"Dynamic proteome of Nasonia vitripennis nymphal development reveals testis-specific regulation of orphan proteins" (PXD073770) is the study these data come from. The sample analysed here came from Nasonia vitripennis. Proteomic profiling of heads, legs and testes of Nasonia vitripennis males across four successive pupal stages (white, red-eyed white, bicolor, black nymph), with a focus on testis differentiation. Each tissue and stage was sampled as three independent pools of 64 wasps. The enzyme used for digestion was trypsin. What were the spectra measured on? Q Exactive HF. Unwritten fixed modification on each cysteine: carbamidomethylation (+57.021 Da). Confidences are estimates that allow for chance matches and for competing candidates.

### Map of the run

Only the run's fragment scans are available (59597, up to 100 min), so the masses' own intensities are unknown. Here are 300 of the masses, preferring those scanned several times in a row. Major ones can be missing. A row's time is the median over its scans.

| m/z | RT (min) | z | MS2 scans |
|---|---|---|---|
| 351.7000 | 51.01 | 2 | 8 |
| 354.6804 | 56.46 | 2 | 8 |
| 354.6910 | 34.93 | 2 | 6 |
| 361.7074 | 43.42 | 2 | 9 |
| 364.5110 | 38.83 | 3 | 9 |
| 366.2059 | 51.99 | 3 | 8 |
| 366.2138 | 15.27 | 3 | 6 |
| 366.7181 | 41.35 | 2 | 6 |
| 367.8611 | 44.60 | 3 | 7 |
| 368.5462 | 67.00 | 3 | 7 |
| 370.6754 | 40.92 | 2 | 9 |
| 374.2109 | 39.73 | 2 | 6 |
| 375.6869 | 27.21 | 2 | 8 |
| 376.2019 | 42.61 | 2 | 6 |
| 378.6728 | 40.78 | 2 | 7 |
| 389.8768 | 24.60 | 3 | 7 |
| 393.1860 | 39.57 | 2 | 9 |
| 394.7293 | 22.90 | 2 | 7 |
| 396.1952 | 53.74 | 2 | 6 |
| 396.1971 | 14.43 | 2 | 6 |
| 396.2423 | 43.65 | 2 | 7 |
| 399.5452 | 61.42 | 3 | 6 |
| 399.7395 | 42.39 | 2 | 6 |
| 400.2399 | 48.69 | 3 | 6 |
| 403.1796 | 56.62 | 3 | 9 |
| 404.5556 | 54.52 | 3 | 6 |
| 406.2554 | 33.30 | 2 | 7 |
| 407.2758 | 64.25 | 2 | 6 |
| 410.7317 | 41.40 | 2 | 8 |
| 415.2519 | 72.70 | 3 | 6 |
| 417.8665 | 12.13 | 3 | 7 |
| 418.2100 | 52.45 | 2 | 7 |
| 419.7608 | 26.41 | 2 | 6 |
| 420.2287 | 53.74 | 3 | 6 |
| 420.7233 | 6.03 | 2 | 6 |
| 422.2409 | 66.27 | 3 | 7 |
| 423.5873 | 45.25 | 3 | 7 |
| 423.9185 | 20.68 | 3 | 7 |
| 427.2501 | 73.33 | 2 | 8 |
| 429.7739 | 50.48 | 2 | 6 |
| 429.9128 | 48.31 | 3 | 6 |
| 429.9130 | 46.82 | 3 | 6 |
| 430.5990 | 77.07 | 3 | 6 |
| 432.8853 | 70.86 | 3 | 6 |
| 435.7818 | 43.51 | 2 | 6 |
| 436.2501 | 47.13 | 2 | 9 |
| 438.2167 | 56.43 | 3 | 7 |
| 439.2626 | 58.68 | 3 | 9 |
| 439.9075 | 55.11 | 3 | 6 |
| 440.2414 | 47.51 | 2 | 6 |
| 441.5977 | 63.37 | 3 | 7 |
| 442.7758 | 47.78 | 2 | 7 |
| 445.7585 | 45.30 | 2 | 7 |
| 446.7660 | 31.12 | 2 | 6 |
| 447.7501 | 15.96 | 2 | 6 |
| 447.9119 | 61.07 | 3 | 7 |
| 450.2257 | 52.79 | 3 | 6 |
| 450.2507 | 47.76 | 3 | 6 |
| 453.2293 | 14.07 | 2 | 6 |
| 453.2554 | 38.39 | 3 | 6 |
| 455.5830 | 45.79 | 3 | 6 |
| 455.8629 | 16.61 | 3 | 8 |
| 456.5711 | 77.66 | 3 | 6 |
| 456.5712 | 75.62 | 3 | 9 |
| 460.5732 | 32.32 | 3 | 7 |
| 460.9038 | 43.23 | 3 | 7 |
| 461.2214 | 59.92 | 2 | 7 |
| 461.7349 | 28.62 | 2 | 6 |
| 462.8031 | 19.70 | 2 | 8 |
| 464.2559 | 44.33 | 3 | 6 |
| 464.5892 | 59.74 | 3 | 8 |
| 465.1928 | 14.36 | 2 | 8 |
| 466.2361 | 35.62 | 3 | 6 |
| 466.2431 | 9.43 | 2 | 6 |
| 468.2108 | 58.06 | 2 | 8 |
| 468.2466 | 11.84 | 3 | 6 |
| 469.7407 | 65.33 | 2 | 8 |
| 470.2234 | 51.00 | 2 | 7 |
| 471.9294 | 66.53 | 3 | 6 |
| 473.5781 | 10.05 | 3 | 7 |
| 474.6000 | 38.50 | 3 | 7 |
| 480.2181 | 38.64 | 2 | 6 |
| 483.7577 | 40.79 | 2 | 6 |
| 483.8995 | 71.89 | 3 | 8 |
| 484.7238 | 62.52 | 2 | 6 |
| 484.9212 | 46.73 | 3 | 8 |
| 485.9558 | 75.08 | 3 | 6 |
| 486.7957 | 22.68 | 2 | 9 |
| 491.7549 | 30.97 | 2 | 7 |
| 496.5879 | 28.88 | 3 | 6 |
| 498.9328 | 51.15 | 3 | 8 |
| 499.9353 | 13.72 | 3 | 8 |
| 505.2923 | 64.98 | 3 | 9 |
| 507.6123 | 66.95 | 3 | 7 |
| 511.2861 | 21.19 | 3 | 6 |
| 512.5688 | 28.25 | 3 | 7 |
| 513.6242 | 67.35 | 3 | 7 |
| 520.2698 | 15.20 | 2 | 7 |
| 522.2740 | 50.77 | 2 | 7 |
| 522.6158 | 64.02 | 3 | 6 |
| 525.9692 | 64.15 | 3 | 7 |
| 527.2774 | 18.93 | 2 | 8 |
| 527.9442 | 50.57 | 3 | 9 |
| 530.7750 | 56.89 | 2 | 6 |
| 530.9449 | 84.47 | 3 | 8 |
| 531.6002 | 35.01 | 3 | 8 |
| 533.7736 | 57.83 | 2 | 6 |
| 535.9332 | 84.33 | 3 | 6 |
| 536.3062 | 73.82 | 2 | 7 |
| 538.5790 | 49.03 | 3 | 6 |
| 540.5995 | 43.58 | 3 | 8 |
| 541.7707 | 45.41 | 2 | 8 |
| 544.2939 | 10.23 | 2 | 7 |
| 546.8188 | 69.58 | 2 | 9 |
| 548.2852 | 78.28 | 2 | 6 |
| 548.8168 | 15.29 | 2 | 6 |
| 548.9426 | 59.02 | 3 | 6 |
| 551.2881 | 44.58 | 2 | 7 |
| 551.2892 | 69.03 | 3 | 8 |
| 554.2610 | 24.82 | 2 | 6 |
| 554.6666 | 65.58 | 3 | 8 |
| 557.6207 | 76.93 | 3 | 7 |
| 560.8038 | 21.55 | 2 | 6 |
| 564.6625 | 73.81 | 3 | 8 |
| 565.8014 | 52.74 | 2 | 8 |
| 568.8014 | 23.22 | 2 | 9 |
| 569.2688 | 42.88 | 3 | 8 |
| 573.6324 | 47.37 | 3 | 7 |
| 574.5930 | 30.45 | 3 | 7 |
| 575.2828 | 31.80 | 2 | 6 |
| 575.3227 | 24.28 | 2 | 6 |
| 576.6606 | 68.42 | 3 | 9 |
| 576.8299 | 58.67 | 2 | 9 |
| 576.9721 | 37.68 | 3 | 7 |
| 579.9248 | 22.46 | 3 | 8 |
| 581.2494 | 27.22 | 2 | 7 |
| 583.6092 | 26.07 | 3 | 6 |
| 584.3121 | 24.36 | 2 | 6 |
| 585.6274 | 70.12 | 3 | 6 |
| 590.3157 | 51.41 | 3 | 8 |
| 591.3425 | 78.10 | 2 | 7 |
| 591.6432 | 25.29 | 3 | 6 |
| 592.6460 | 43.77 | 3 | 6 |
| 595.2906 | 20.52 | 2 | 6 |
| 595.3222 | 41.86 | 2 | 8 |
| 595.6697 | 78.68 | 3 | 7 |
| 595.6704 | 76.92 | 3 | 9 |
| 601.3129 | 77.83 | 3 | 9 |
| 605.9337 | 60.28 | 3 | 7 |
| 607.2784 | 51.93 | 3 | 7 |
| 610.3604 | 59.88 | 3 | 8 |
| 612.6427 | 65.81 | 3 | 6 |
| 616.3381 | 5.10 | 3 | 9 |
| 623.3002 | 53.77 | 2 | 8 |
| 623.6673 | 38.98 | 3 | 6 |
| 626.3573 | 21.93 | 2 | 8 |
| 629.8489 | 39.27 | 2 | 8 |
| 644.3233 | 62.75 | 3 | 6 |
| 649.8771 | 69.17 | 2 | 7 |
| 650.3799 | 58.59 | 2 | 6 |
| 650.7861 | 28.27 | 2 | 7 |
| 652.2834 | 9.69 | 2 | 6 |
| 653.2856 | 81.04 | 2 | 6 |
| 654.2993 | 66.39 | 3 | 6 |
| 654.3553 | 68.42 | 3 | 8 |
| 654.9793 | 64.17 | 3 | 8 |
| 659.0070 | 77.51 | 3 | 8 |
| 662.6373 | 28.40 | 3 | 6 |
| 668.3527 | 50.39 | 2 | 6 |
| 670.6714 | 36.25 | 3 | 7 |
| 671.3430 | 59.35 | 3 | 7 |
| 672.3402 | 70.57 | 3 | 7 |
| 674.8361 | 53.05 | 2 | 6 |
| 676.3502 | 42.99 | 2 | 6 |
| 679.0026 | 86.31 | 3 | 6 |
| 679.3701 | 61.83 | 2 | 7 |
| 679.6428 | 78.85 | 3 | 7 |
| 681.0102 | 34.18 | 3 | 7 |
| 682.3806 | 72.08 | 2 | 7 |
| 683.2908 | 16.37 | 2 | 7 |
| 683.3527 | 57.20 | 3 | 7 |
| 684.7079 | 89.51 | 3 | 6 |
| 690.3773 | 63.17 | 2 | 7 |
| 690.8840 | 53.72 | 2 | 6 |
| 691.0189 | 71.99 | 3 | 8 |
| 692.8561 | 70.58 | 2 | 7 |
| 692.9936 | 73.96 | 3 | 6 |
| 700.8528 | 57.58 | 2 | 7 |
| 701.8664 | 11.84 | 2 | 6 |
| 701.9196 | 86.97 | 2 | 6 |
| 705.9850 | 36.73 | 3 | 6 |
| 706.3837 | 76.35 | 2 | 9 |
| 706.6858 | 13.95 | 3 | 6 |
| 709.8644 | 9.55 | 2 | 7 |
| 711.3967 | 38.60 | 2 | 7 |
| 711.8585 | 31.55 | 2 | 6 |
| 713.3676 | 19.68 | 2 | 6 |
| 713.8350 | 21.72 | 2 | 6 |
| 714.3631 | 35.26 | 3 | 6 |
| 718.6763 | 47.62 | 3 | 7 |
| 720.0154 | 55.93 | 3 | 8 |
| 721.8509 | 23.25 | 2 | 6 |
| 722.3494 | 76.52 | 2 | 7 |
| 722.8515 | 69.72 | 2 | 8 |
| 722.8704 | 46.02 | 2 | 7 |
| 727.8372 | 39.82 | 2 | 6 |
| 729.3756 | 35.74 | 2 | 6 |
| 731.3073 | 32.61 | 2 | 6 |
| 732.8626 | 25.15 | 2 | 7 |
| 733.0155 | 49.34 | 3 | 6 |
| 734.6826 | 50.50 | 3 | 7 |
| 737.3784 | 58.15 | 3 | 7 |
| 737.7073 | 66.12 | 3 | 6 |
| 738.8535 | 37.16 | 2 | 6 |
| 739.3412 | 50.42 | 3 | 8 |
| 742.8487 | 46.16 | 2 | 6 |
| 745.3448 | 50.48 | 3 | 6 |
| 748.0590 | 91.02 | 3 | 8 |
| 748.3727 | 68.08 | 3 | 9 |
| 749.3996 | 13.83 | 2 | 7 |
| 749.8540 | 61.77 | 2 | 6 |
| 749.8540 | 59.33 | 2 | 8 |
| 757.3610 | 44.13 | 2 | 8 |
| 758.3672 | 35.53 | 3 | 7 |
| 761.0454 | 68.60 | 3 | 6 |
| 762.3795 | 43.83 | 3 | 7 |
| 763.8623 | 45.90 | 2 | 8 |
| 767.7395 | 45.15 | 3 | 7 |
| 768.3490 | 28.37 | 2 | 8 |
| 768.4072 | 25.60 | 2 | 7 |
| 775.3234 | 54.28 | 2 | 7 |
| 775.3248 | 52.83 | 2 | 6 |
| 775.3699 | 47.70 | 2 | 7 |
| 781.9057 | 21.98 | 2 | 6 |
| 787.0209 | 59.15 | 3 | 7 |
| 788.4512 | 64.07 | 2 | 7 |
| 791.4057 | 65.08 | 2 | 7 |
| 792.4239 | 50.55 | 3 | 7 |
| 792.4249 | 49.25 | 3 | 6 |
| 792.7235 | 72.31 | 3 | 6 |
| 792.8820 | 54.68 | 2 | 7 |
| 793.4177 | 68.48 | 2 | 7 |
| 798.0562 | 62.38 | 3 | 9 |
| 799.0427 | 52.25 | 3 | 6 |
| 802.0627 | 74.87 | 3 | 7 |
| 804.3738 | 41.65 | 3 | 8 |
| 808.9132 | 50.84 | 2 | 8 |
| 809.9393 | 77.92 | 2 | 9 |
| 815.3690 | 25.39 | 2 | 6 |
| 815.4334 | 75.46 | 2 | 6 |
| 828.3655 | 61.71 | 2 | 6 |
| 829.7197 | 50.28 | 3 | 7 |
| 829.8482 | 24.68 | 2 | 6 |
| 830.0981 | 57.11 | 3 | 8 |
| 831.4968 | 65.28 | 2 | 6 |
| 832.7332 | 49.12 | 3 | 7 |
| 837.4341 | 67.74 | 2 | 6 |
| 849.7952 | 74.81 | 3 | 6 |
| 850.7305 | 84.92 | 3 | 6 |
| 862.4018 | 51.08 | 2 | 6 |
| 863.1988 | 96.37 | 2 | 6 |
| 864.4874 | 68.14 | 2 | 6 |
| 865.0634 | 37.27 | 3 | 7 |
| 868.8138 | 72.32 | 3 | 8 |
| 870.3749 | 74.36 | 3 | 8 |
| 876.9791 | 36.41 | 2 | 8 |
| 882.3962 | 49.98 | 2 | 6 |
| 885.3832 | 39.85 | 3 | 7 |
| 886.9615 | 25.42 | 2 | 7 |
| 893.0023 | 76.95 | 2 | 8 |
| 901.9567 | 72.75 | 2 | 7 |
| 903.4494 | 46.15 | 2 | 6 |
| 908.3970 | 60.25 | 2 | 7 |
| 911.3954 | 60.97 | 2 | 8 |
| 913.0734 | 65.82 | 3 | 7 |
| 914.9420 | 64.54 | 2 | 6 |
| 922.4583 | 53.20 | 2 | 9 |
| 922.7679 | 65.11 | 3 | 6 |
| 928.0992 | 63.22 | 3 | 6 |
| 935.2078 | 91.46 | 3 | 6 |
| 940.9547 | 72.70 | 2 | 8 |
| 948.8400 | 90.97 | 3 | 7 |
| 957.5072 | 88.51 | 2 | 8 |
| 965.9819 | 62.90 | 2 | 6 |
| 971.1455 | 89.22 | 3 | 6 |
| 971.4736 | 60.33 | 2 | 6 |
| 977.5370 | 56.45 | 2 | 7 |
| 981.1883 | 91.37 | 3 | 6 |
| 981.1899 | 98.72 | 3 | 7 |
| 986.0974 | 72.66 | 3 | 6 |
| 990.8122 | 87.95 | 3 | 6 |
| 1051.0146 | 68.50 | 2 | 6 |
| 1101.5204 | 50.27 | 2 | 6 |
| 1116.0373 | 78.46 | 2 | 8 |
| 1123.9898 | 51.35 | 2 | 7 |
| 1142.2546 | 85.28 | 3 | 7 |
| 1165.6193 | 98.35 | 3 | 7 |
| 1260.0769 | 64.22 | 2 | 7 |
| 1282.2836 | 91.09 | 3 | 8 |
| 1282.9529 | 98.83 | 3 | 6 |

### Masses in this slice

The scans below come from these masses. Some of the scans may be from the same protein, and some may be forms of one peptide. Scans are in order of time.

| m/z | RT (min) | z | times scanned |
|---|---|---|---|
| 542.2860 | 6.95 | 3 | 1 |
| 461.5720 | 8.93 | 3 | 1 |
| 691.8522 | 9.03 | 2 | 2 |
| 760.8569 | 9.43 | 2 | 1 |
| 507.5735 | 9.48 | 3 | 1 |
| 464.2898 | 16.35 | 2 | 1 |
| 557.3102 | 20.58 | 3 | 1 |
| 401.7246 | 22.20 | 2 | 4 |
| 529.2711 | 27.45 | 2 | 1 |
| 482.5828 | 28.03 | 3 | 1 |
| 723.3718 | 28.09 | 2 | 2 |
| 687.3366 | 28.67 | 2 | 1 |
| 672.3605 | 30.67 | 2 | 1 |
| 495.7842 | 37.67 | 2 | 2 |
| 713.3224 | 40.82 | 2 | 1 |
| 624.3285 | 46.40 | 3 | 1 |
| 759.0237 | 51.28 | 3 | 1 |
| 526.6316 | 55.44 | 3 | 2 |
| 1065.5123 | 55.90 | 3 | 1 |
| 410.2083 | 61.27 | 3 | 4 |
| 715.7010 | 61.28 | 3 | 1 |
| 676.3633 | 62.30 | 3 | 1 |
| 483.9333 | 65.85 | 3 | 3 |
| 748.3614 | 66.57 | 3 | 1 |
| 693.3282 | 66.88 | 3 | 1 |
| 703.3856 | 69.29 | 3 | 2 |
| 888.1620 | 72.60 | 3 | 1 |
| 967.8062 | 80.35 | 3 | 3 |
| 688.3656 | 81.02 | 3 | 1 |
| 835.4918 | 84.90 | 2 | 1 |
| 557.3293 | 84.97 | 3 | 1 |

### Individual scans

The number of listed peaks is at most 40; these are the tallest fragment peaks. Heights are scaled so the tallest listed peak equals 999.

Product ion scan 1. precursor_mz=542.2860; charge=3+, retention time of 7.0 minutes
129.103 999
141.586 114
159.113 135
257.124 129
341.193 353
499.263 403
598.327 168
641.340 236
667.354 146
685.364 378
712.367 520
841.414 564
Likeliest peptide: GGKGQAVSVEAGDKHGK
How sure: fairly high
Competing matches: none close
Annotation: 129.103: y1-H2O | 257.124: int(GQA) | 341.193: y3 | 499.263: b6 | 598.327: b7 | 641.340: y6 | 667.354: b8-H2O | 685.364: b8 | 712.367: y7 | 841.414: y8

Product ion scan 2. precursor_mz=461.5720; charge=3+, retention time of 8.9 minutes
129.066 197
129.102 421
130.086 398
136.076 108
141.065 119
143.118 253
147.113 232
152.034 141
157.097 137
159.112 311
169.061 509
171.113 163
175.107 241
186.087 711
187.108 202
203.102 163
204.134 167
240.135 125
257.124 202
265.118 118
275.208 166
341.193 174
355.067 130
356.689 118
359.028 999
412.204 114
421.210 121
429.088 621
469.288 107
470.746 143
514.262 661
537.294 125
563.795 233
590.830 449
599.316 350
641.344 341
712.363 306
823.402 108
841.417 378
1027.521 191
Relative to scan 1, this peptide measures about 242.14 Da lighter. The peaks in common include scan 1's y3 and y8. Moved by the same mass: scan 1's b6 to 257.124 (b3 here).
Likeliest peptide: GQAVSVEAGDKHGK
How sure: high
Competing matches: none close
Annotation: 129.066: int(AG) | 129.102: y1-H2O | 130.086: y1-NH3 | 143.118: int(AV-CO) | 147.113: y1 | 169.061: b2-NH3 | 171.113: int(AV) | 186.087: b2 | 187.108: y2-NH3 | 204.134: y2 | 257.124: b3 | 341.193: y3 | 356.689: y7++ | 412.204: y8-H2O++ | 421.210: y8++ | 469.288: y4 | 470.746: y9++ | 514.262: y10++ | 563.795: y11++ | 599.316: y12++ | 823.402: y8-H2O | 841.417: y8 | 1027.521: y10

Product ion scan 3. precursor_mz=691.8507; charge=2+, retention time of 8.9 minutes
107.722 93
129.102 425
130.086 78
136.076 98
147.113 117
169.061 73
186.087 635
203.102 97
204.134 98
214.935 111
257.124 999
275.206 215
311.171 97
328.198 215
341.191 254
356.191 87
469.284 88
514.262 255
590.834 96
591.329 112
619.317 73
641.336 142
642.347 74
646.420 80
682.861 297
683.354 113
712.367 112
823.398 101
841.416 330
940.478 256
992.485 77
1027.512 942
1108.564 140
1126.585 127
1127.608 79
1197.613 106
Same neutral mass as scan 2, in a different charge state and at about the same time. The peaks in common include scan 2's b3, y1, y2, y3, y4, y8, y10 and y10++.
Likeliest peptide: GQAVSVEAGDKHGK
How sure: fairly high
Competing matches: none close
Annotation: 129.102: y1-H2O | 130.086: y1-NH3 | 147.113: y1 | 169.061: b2-NH3 | 186.087: b2 | 204.134: y2 | 257.124: b3 | 328.198: a4 | 341.191: y3 | 356.191: b4 | 469.284: y4 | 514.262: y10++ | 641.336: y6 | 712.367: y7 | 823.398: y8-H2O | 841.416: y8 | 940.478: y9 | 1027.512: y10 | 1108.564: y11-H2O | 1126.585: y11 | 1197.613: y12

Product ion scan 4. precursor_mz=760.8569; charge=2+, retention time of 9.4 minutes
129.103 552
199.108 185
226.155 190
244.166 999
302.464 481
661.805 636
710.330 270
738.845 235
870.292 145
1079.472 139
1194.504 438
Likeliest peptide: TPKDDAASSSESTPK
How sure: fairly high
Competing matches: none close
Annotation: 129.103: y1-H2O | 199.108: b2 | 226.155: y2-H2O | 244.166: y2 | 661.805: y13++ | 710.330: y14++ | 1079.472: y11 | 1194.504: y12

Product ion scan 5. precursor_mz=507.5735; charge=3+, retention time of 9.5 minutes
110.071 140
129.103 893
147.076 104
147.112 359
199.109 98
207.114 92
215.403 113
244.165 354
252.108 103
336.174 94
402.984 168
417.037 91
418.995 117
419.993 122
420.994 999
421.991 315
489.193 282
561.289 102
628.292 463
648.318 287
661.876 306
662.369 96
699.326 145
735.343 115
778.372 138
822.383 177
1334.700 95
Likeliest peptide: TPKDDAASSSESTPK
How sure: high
Competing matches: none close
Annotation: 129.103: y1-H2O | 147.112: y1 | 199.109: b2 | 244.165: y2 | 561.289: y5 | 628.292: b6 | 648.318: y6 | 699.326: b7 | 735.343: y7 | 822.383: y8

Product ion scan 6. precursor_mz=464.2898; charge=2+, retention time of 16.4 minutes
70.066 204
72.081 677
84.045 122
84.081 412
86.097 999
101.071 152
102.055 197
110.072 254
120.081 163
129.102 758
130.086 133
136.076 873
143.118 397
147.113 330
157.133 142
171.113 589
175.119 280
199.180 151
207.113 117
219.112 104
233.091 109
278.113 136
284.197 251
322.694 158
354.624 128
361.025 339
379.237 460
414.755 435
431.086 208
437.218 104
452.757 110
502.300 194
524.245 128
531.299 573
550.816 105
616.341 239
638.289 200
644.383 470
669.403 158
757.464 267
Likeliest peptide: VALINNRK
How sure: fairly high
Competing matches: none close
Annotation: 72.081: Imm-V | 84.081: Imm-K-NH3 | 86.097: Imm-L/I | 129.102: y1-H2O | 130.086: y1-NH3 | 143.118: a2 | 147.113: y1 | 171.113: b2 | 284.197: b3 | 322.694: y5++ | 379.237: y6++ | 414.755: y7++ | 531.299: y4 | 644.383: y5 | 757.464: y6

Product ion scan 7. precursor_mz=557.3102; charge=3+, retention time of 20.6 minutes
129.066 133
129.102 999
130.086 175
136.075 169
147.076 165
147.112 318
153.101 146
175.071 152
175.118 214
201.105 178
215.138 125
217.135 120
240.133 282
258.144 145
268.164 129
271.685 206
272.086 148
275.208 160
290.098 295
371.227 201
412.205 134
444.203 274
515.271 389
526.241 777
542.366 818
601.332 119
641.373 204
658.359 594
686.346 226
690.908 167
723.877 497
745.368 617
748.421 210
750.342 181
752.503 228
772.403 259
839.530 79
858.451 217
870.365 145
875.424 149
Likeliest peptide: SSDVGEKQSPLPAVKK
How sure: high
Competing matches: none close
Annotation: 129.102: y1-H2O | 130.086: y1-NH3 | 147.076: a2 | 147.112: y1 | 175.071: b2 | 268.164: int(PAV) | 271.685: y5++ | 272.086: b3-H2O | 275.208: y2 | 290.098: b3 | 542.366: y5 | 641.373: y12++ | 690.908: y13++ | 748.421: y14++ | 752.503: y7 | 839.530: y8

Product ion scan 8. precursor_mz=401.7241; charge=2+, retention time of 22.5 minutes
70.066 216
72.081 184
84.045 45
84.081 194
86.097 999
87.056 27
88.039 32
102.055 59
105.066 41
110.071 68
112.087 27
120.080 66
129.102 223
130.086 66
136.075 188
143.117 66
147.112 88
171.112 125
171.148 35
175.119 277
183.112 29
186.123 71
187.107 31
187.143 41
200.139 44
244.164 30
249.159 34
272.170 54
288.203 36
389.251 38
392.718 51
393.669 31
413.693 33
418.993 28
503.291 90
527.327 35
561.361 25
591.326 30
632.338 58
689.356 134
Likeliest peptide: LGENTLR
How sure: high
Competing matches: none close
Annotation: 84.045: Imm-E-H2O | 86.097: Imm-L/I | 87.056: Imm-N | 102.055: Imm-E | 112.087: Imm-R-NH3 | 143.117: a2 | 171.112: b2 | 175.119: y1 | 288.203: y2 | 389.251: y3 | 392.718: precursor-H2O++ | 503.291: y4 | 632.338: y5 | 689.356: y6

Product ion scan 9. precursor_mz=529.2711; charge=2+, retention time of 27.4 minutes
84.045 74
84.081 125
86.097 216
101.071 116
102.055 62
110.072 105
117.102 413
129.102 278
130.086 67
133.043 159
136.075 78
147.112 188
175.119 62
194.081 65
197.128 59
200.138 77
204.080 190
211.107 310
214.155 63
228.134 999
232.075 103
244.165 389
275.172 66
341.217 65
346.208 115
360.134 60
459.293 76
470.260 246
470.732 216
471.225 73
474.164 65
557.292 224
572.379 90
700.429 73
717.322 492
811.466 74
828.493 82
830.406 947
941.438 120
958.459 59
Likeliest peptide: VQICSPEPK
How sure: high
Competing matches: none close
Annotation: 84.045: Imm-E-H2O | 84.081: Imm-K-NH3 | 86.097: Imm-L/I | 101.071: Imm-Q | 102.055: Imm-E | 129.102: y1-H2O | 130.086: y1-NH3 | 133.043: Imm-C(cam) | 147.112: y1 | 200.138: a2 | 211.107: b2-NH3 | 228.134: b2 | 244.165: y2 | 341.217: b3 | 470.260: y4 | 470.732: y8-H2O++ | 471.225: y8-NH3++ | 474.164: int(CSPE) | 557.292: y5 | 717.322: y6 | 830.406: y7 | 941.438: y8-NH3 | 958.459: y8

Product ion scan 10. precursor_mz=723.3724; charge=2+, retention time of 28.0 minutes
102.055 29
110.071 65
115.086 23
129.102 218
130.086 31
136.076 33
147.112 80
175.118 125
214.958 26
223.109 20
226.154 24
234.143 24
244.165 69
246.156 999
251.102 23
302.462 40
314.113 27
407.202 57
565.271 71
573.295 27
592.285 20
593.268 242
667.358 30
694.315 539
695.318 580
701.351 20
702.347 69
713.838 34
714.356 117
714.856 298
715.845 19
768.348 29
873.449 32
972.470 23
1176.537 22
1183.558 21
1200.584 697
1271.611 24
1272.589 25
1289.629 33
Likeliest peptide: RLSSEEQAALDAR
How sure: high
Competing matches: none close
Annotation: 102.055: Imm-E | 175.118: y1 | 246.156: y2 | 573.295: b5 | 592.285: b11-NH3++ | 702.347: b6 | 714.356: precursor-H2O++ | 714.856: precursor-NH3++ | 873.449: y8 | 972.470: b9 | 1176.537: y11 | 1183.558: b11-NH3 | 1200.584: b11 | 1271.611: b12 | 1272.589: y12-NH3 | 1289.629: y12

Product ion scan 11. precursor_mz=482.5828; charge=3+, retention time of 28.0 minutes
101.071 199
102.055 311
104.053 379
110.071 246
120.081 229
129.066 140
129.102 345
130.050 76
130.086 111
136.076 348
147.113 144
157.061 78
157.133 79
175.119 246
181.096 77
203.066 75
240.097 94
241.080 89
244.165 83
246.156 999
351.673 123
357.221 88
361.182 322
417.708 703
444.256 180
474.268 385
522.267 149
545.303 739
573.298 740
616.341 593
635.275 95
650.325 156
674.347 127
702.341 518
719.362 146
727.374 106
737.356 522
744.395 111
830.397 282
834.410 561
The same neutral mass as scan 10, in a different charge state and at about the same time. The peaks in common include that scan's b5, b6, y1 and y2.
Likeliest peptide: RLSSEEQAALDAR
How sure: high
Competing matches: none close
Annotation: 101.071: Imm-Q | 102.055: Imm-E | 175.119: y1 | 181.096: y3++ | 246.156: y2 | 351.673: b6++ | 357.221: b3 | 361.182: y3 | 444.256: b4 | 474.268: y4 | 545.303: y5 | 573.298: b5 | 616.341: y6 | 674.347: a6 | 702.341: b6 | 727.374: y7-NH3 | 744.395: y7 | 830.397: b7

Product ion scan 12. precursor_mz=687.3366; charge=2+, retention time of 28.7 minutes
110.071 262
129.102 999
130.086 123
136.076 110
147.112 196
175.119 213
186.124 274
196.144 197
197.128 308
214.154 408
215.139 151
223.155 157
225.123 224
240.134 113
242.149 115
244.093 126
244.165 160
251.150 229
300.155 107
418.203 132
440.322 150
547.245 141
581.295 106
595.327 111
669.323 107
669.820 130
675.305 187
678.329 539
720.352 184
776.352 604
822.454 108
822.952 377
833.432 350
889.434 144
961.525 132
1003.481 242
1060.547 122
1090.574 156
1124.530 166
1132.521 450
Likeliest peptide: QIENLTQENER
How sure: high
Competing matches: none close
Annotation: 175.119: y1 | 214.154: a2 | 225.123: b2-NH3 | 242.149: b2 | 418.203: y3 | 547.245: y4 | 581.295: b5-NH3 | 675.305: y5 | 678.329: precursor-H2O++ | 776.352: y6 | 889.434: y7 | 1003.481: y8 | 1132.521: y9
Probable co-eluting peptide: GKVEKLESELSR/2 at m/z 687.88, with 186.124: b2 | 720.352: y6 | 833.432: y7 | 961.525: y8 | 1090.574: y9

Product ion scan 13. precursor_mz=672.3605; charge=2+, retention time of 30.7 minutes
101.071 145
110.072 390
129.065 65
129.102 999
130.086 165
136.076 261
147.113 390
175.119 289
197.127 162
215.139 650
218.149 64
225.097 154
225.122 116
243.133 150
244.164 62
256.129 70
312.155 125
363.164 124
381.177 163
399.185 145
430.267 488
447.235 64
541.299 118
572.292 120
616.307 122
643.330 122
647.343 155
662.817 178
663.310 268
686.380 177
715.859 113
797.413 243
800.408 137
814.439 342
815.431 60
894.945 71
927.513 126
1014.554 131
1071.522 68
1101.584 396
Likeliest peptide: EISSIQQQPSVK
How sure: high
Competing matches: none close
Annotation: 101.071: Imm-Q | 129.102: y1-H2O | 130.086: y1-NH3 | 147.113: y1 | 215.139: a2 | 225.122: b2-H2O | 243.133: b2 | 312.155: b3-H2O | 399.185: b4-H2O | 430.267: y4 | 541.299: y5-NH3 | 686.380: y6 | 797.413: y7-NH3 | 814.439: y7 | 1014.554: y9 | 1101.584: y10

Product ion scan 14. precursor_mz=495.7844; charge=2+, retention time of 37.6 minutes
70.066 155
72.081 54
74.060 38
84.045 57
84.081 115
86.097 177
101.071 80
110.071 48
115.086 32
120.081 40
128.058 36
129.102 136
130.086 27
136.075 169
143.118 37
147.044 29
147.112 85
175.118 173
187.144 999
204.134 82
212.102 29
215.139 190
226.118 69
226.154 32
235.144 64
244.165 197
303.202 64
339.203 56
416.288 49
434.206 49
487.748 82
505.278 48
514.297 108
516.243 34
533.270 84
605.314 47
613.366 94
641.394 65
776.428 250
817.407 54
Likeliest peptide: TIYVGNVPK
How sure: high
Competing matches: none close
Annotation: 70.066: Imm-P | 72.081: Imm-V | 74.060: a1 | 84.081: Imm-K-NH3 | 86.097: Imm-L/I | 129.102: y1-H2O | 130.086: y1-NH3 | 136.075: Imm-Y | 147.112: y1 | 187.144: a2 | 215.139: b2 | 226.154: y2-H2O | 244.165: y2 | 434.206: int(YVGN) | 514.297: y5 | 613.366: y6 | 776.428: y7

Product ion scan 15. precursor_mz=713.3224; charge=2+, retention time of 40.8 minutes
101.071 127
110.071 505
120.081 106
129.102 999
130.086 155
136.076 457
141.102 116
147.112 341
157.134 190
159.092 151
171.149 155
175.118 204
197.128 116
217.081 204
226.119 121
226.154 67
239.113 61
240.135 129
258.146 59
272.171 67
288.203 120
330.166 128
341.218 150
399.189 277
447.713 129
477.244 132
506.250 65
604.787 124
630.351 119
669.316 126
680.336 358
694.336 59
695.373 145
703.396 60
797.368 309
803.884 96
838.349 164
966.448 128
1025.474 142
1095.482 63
Likeliest peptide: TDLEKMDDSGWK selected as M+1
How sure: high
Competing matches: none close
Annotation: 129.102: y1-H2O | 130.086: y1-NH3 | 147.112: y1 | 159.092: Imm-W | 217.081: b2 | 330.166: b3 | 477.244: y4 | 604.787: y10++ | 838.349: y7 | 966.448: y8 | 1095.482: y9

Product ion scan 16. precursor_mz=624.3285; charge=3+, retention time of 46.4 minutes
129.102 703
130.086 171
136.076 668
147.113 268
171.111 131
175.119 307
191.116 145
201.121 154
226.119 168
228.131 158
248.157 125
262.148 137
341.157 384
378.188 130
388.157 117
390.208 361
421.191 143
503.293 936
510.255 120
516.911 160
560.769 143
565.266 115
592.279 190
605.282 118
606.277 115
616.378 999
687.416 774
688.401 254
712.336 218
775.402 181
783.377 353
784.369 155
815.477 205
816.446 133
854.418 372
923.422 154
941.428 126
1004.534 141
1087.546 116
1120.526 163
Likeliest peptide: ALHDQFAASNQAILQSR selected as M+1
How sure: high
Competing matches: none close
Annotation: 175.119: y1 | 262.148: y2 | 390.208: y3 | 503.293: y4 | 565.266: b5 | 592.279: b11++ | 616.378: y5 | 687.416: y6 | 712.336: b6 | 783.377: b7 | 815.477: y7 | 854.418: b8 | 923.422: b9-H2O

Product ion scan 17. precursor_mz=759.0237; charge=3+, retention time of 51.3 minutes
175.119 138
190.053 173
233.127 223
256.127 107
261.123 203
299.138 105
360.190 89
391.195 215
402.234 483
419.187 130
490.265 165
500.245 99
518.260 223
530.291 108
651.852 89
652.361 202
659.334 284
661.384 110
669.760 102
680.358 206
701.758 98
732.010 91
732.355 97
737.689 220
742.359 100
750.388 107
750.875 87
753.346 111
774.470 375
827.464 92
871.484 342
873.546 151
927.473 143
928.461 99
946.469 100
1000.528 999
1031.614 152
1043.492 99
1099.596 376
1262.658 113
Likeliest peptide: [Acetyl]-M[Oxidation]MTETHM[Oxidation]NTNHVLSSGLGLK
How sure: medium
Competing matches: [Acetyl]-M[Oxidation]M[Oxidation]TETHMNTNHVLSSGLGLK, very low
Positional isomers that this scan does not fully resolve.
Annotation, assuming the first: 190.053: b1 | 661.384: y7 | 701.758: b11++ | 737.689: precursor-CH4SO+++ | 753.346: precursor-NH3+++ | 774.470: y8 | 873.546: y9 | 927.473: y17++ | 1043.492: y19++

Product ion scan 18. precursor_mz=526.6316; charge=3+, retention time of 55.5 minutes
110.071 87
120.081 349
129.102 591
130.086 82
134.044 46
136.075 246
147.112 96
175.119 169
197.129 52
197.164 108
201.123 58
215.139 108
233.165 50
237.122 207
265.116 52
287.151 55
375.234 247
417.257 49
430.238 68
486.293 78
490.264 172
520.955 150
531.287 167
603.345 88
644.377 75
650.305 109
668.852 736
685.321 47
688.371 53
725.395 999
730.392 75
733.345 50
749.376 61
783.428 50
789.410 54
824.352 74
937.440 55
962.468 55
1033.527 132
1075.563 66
Likeliest peptide: KLFRPFGEIDSIR
How sure: high
Competing matches: none close
Annotation: 120.081: Imm-F | 175.119: y1 | 201.123: int(SI) | 237.122: y4-NH3++ | 375.234: y3 | 417.257: int(LFR) | 490.264: y4 | 520.955: precursor-NH3+++ | 603.345: y5 | 668.852: y11++ | 725.395: y12++ | 789.410: y7 | 1033.527: y9
Probable co-eluting peptide: RCLYACLLTASPR/3 at m/z 527.61, with 430.238: y4 | 531.287: y5 | 824.352: b6 | 937.440: b7

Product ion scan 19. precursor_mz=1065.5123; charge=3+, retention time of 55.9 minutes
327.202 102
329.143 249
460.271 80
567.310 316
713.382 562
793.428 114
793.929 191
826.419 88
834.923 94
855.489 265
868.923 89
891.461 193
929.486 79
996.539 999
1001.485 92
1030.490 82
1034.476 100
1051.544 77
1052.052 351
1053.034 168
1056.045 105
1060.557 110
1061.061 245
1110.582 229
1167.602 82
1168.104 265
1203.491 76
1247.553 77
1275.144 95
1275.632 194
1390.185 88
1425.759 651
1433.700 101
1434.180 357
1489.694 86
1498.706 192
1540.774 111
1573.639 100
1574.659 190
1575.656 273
Likeliest peptide: AQESDDSQDVQPLIQDPSPSKSEGPVEIAK
How sure: fairly high
Competing matches: none close
Annotation: 329.143: b3 | 460.271: y4 | 567.310: int(PLIQD) | 713.382: y14++ | 826.419: y16-NH3++ | 834.923: y16++ | 891.461: y17++ | 929.486: y9 | 996.539: y19++ | 1051.544: y20-H2O++ | 1052.052: y20-NH3++ | 1060.557: y20++ | 1061.061: y20++ isotope | 1167.602: y22++ | 1203.491: b11 | 1275.144: y24++ | 1390.185: y26++ | 1425.759: y14 | 1433.700: y27++ | 1489.694: y28-NH3++ | 1540.774: y15

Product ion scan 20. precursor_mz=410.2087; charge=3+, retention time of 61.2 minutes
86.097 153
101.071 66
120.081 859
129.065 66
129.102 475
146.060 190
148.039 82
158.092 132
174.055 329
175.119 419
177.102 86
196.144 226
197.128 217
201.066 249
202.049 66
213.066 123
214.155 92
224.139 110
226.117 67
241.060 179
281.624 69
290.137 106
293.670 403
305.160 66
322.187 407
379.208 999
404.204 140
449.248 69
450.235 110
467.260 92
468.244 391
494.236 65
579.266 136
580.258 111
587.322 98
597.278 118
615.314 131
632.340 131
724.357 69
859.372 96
Likeliest peptide: no confident match

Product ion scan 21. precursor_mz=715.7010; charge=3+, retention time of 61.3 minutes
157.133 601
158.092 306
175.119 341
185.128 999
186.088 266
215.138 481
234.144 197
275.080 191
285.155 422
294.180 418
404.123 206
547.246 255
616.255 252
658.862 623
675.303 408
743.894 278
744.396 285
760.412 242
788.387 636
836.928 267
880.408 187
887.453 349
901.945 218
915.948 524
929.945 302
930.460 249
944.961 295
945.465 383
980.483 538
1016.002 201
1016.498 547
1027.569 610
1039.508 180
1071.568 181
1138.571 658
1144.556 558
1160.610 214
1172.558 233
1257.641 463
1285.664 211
Likeliest peptide: LAASEADTKLQEVLQENER selected as M+1
How sure: high
Competing matches: none close
Annotation: 157.133: a2 | 158.092: y1-NH3 | 175.119: y1 | 185.128: b2 | 547.246: y4 | 675.303: y5 | 743.894: y12++ | 744.396: y12++ isotope | 788.387: y6 | 836.928: y14++ | 887.453: b9 | 944.961: y16++ | 945.465: y16++ isotope | 980.483: y17++ | 1016.002: y18++ | 1016.498: y8 | 1144.556: y9

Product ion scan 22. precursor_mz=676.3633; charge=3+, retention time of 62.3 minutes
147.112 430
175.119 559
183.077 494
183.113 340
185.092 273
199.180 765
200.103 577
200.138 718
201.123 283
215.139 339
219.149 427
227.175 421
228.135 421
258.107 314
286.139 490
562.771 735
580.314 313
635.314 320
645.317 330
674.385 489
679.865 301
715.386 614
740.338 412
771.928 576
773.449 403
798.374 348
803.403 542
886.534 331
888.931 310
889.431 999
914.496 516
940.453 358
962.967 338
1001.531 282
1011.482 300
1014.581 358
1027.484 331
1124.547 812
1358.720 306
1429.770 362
Likeliest peptide: AQGEVIASQEQLVEELRK
How sure: high
Competing matches: none close
Annotation: 147.112: y1 | 183.077: b2-NH3 | 200.103: b2 | 200.138: y3-NH3++ | 286.139: int(GEV) | 580.314: b6-H2O | 674.385: y5 | 679.865: y11++ | 715.386: y12++ | 771.928: y13++ | 773.449: y6 | 886.534: y7 | 914.496: y16++ | 1014.581: y8 | 1358.720: y11 | 1429.770: y12

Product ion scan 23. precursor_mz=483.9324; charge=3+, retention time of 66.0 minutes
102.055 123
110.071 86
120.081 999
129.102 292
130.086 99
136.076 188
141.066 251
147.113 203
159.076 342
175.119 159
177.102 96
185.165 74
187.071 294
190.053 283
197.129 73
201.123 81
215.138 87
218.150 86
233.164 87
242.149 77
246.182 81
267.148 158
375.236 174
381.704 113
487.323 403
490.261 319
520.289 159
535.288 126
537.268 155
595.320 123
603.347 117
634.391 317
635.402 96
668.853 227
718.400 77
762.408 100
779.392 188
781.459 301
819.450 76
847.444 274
Against scan 18, this peptide measures about 128.10 Da lighter. Shared peaks include scan 18's y1, y3, y4, y5 and y11++.
Likeliest peptide: LFRPFGEIDSIR
How sure: high
Competing matches: none close
Annotation: 102.055: Imm-E | 120.081: Imm-F | 175.119: y1 | 233.164: a2 | 375.236: y3 | 490.261: y4 | 595.320: y10++ | 603.347: y5 | 668.853: y11++ | 718.400: b6 | 819.450: a7 | 847.444: b7

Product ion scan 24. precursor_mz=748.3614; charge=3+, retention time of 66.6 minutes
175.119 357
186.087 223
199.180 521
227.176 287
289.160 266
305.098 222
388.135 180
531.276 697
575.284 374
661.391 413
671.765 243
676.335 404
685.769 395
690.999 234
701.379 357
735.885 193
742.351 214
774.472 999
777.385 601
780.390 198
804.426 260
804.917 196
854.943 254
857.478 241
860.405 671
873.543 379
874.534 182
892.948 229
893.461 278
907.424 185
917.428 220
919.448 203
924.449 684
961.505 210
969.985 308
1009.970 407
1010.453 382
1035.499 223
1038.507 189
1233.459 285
Likeliest peptide: [Acetyl]-MMTETHMNTNHVLSSGLGLK
How sure: high
Competing matches: none close
Annotation: 305.098: b2 | 388.135: b3-H2O | 661.391: y7 | 685.769: b11++ | 735.885: y14++ | 742.351: precursor-H2O+++ | 774.472: y8 | 804.426: y15++ | 854.943: y16++ | 873.543: y9 | 919.448: y17++ | 969.985: y18++ | 1035.499: y19++ | 1233.459: b10

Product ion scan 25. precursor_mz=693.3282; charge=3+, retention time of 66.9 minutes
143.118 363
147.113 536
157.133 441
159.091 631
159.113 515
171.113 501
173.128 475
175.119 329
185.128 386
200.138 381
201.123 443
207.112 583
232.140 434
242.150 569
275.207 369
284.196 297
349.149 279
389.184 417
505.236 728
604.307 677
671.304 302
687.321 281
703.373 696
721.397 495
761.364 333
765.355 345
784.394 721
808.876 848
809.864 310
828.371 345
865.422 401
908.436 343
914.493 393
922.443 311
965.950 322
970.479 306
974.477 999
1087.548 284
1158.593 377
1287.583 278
Likeliest peptide: FSNLSLEDTYFDRDVEK
How sure: high
Competing matches: none close
Annotation: 147.113: y1 | 207.112: a2 | 349.149: b3 | 687.321: precursor-H2O+++ | 761.364: y6 | 765.355: y12++ | 808.876: y13++ | 865.422: y14++ | 908.436: y7 | 922.443: y15++ | 965.950: y16++ | 1287.583: y10
Probable co-eluting peptide: DRNGEVLWNTSVVVGTDGR/3 at m/z 692.02, with 175.119: y1 | 232.140: y2 | 505.236: y5 | 604.307: y6 | 671.304: b6 | 703.373: y7 | 784.394: b7

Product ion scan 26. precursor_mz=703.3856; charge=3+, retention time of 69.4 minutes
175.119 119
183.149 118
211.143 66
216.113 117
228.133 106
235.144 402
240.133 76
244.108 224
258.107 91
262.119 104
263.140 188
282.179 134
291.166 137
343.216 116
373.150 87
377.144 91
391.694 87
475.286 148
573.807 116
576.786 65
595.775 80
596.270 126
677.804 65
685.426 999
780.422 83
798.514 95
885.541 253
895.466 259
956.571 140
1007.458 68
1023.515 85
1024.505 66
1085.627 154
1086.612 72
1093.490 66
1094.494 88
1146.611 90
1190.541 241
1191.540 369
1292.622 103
Likeliest peptide: GWEKPSPIQEASIPIALSGK
How sure: high
Competing matches: none close
Annotation: 183.149: int(PI-CO) | 211.143: int(PI) | 216.113: a2 | 244.108: b2 | 258.107: int(QE) | 282.179: int(PIA) | 291.166: y3 | 343.216: y7++ | 373.150: b3 | 391.694: b7++ | 475.286: y5 | 576.786: b10++ | 685.426: y7 | 798.514: y8 | 885.541: y9 | 895.466: b8 | 956.571: y10 | 1023.515: b9 | 1085.627: y11 | 1292.622: b12-H2O

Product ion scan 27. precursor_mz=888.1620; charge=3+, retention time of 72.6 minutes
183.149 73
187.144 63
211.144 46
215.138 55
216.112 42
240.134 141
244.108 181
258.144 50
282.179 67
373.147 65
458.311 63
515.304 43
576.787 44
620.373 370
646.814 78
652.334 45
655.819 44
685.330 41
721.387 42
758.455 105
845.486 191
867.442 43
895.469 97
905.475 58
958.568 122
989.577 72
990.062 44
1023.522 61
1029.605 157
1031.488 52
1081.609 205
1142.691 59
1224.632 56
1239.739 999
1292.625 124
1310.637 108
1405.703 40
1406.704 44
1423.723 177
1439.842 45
Against scan 26, the neutral mass is about 554.33 Da heavier. The peaks in common include scan 26's b2, b3, b8, b9 and b10++. Moved by the same mass, divided by the ion's charge: scan 26's y3 to 845.486 (y8 here), y5 to 1029.605 (y10 here), y7 to 1239.739 (y12 here), y7++ to 620.373 (y12++ here), y9 to 1439.842 (y14 here).
Likeliest peptide: GWEKPSPIQEASIPIALSGKDVLAR
How sure: fairly high
Competing matches: none close
Annotation: 183.149: int(PI-CO) | 211.144: int(PI) | 216.112: a2 | 240.134: int(EK-H2O) | 244.108: b2 | 258.144: int(EK) | 282.179: int(PIA) | 373.147: b3 | 458.311: y4 | 515.304: y10++ | 576.787: b10++ | 620.373: y12++ | 646.814: b12-H2O++ | 652.334: int(PSPIQE) | 655.819: b12++ | 685.330: b6 | 758.455: y7 | 845.486: y8 | 895.469: b8 | 958.568: y9 | 989.577: y19++ | 1023.522: b9 | 1029.605: y10 | 1081.609: y21++ | 1142.691: y11 | 1239.739: y12 | 1292.625: b12-H2O | 1310.637: b12 | 1405.703: b13-H2O | 1406.704: b13-NH3 | 1423.723: b13 | 1439.842: y14

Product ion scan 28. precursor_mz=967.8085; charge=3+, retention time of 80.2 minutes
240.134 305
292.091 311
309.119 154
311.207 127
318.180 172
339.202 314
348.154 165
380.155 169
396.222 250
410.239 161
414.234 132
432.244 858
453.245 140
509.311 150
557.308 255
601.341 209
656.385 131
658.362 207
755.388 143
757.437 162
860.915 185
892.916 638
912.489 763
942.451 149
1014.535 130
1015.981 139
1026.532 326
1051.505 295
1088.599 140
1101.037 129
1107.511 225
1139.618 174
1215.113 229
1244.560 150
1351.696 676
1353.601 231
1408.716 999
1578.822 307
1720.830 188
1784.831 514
Likeliest peptide: no reliable match

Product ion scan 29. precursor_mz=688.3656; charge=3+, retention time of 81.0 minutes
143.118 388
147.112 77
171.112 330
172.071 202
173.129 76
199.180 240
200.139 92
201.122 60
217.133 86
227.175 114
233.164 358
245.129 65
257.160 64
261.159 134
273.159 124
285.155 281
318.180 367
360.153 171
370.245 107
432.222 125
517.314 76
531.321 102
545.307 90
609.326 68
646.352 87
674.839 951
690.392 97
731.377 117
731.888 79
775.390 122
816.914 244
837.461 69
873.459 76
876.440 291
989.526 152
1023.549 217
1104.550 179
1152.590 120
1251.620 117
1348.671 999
Likeliest peptide: AVFLGNIPFDITEDEVRK
How sure: high
Competing matches: none close
Annotation: 143.118: a2 | 147.112: y1 | 171.112: b2 | 172.071: int(GN) | 217.133: int(PF-CO) | 233.164: int(FL-CO) | 245.129: int(PF) | 257.160: y4-H2O++ | 261.159: int(FL) | 285.155: int(LGN) | 318.180: b3 | 360.153: int(PFD) | 432.222: int(FLGN) | 531.321: y4 | 646.352: y5 | 674.839: y11++ | 731.377: y12++ | 775.390: y6 | 816.914: y14++ | 873.459: y15++ | 876.440: y7 | 989.526: y8 | 1104.550: y9 | 1251.620: y10 | 1348.671: y11

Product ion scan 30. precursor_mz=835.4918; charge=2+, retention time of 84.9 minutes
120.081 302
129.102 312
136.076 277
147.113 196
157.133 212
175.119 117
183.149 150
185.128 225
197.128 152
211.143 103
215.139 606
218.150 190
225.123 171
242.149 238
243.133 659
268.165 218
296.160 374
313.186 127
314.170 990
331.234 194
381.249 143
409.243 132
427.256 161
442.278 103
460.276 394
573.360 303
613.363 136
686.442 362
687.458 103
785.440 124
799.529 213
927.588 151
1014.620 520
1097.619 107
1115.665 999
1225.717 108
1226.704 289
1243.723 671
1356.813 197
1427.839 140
Likeliest peptide: ELALQTSQILIELAK
How sure: high
Competing matches: none close
Annotation: 129.102: y1-H2O | 147.113: y1 | 157.133: int(LA-CO) | 185.128: int(LA) | 215.139: a2 | 218.150: y2 | 225.123: b2-H2O | 242.149: int(LQ) | 243.133: b2 | 296.160: b3-H2O | 313.186: int(ALQ) | 314.170: b3 | 331.234: y3 | 409.243: b4-H2O | 427.256: b4 | 460.276: y4 | 573.360: y5 | 613.363: y11-H2O++ | 686.442: y6 | 799.529: y7 | 927.588: y8 | 1014.620: y9 | 1097.619: b10 | 1115.665: y10 | 1225.717: y11-H2O | 1226.704: y11-NH3 | 1243.723: y11 | 1356.813: y12 | 1427.839: y13

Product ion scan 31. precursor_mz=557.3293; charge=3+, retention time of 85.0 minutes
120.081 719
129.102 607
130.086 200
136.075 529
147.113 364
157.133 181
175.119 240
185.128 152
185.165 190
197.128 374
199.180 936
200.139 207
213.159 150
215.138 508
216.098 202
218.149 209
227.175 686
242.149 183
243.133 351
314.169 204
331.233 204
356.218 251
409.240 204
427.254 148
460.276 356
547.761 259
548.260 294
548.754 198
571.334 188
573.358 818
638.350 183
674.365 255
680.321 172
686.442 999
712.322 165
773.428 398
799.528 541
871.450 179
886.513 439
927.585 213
The same neutral mass as scan 30, in a different charge state and at about the same time. Shared peaks include that scan's y1, y2, y3, y4, y5, y6, y7 and y8.
Likeliest peptide: ELALQTSQILIELAK
How sure: high
Competing matches: none close
Annotation: 129.102: y1-H2O | 130.086: y1-NH3 | 147.113: y1 | 157.133: int(LA-CO) | 185.128: int(LA) | 199.180: int(IL-CO) | 200.139: y2-H2O | 215.138: a2 | 216.098: int(SQ) | 218.149: y2 | 227.175: int(IL) | 242.149: int(LQ) | 243.133: b2 | 314.169: b3 | 331.233: y3 | 356.218: int(LIE) | 409.240: b4-H2O | 427.254: b4 | 460.276: y4 | 573.358: y5 | 638.350: b6-H2O | 686.442: y6 | 799.528: y7 | 871.450: b8 | 927.585: y8

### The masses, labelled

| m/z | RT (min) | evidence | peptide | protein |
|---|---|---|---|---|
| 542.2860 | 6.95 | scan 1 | GGKGQAVSVEAGDKHGK | RRM domain-containing protein (A0A7M7Q6E7) |
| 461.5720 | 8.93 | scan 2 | GQAVSVEAGDKHGK | RRM domain-containing protein (A0A7M7Q6E7) |
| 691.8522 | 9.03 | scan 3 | GQAVSVEAGDKHGK | RRM domain-containing protein (A0A7M7Q6E7) |
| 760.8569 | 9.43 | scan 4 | TPKDDAASSSESTPK | Uncharacterized protein (A0A7M7IPD2) |
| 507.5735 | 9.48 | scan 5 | TPKDDAASSSESTPK | Uncharacterized protein (A0A7M7IPD2) |
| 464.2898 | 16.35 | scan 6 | VALINNRK | RRM domain-containing protein (A0A7M7Q6E7) |
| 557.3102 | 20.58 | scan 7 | SSDVGEKQSPLPAVKK | RRM domain-containing protein (A0A7M7Q6E7) |
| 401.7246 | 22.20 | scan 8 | LGENTLR | RRM domain-containing protein (A0A7M7Q6E7) |
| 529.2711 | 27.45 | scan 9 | VQICSPEPK | RRM domain-containing protein (A0A7M7Q6E7) |
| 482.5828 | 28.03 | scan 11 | RLSSEEQAALDAR | RRM domain-containing protein (A0A7M7Q6E7) |
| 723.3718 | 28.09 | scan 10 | RLSSEEQAALDAR | RRM domain-containing protein (A0A7M7Q6E7) |
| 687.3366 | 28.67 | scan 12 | QIENLTQENER | Uncharacterized protein (A0A7M7IPD2) |
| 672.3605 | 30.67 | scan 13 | EISSIQQQPSVK | Uncharacterized protein (A0A7M7IPD2) |
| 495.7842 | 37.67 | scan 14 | TIYVGNVPK | RRM domain-containing protein (A0A7M7Q6E7) |
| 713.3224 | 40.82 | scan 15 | TDLEKMDDSGWK selected as M+1 | RNA helicase (A0A7M7TBZ7) |
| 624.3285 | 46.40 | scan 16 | ALHDQFAASNQAILQSR selected as M+1 | Uncharacterized protein (A0A7M7IPD2) |
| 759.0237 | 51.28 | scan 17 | [Acetyl]-M[Oxidation]MTETHM[Oxidation]NTNHVLSSGLGLK (site uncertain) | RNA helicase (A0A7M7TBZ7) |
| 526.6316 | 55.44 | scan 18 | KLFRPFGEIDSIR | RRM domain-containing protein (A0A7M7Q6E7) |
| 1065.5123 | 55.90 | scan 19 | AQESDDSQDVQPLIQDPSPSKSEGPVEIAK | Uncharacterized protein (A0A7M7IPD2) |
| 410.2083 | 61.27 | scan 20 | unassigned | - |
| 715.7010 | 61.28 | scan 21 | LAASEADTKLQEVLQENER selected as M+1 | Uncharacterized protein (A0A7M7IPD2) |
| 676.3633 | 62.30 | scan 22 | AQGEVIASQEQLVEELRK | Uncharacterized protein (A0A7M7IPD2) |
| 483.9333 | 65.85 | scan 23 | LFRPFGEIDSIR | RRM domain-containing protein (A0A7M7Q6E7) |
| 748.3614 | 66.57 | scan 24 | [Acetyl]-MMTETHMNTNHVLSSGLGLK | RNA helicase (A0A7M7TBZ7) |
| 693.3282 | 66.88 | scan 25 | FSNLSLEDTYFDRDVEK | Hydroxymethylglutaryl-CoA synthase (A0A7M7HBR4) |
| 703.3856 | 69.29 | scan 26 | GWEKPSPIQEASIPIALSGK | RNA helicase (A0A7M7TBZ7) |
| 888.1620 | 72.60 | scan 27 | GWEKPSPIQEASIPIALSGKDVLAR | RNA helicase (A0A7M7TBZ7) |
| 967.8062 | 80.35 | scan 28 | unassigned | - |
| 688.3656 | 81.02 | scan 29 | AVFLGNIPFDITEDEVRK | RRM domain-containing protein (A0A7M7Q6E7) |
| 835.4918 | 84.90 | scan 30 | ELALQTSQILIELAK | RNA helicase (A0A7M7TBZ7) |
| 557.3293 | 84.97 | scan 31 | ELALQTSQILIELAK | RNA helicase (A0A7M7TBZ7) |

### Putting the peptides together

- Scans 1, 2, 3, 6, 7, 8, 9, 10, 11, 14, 18, 23 and 29: 11 peptides of RRM domain-containing protein (A0A7M7Q6E7). These scans cover residues 41-48, 321-342, 351-363, 415-421, 436-453, 507-515, 539-555 and 570-585 of its 627 residues.
- Scans 4, 5, 12, 13, 16, 19, 21 and 22: 7 peptides of Uncharacterized protein (A0A7M7IPD2). These scans cover residues 87-101, 699-709, 826-844, 1117-1134, 1951-1967, 2699-2710 and 3174-3203 of its 3300 residues.
- Scans 15, 17, 24, 26, 27, 30 and 31: 5 peptides of RNA helicase (100119050, A0A7M7TBZ7). These scans cover residues 1-32, 74-98 and 134-148 of its 445 residues.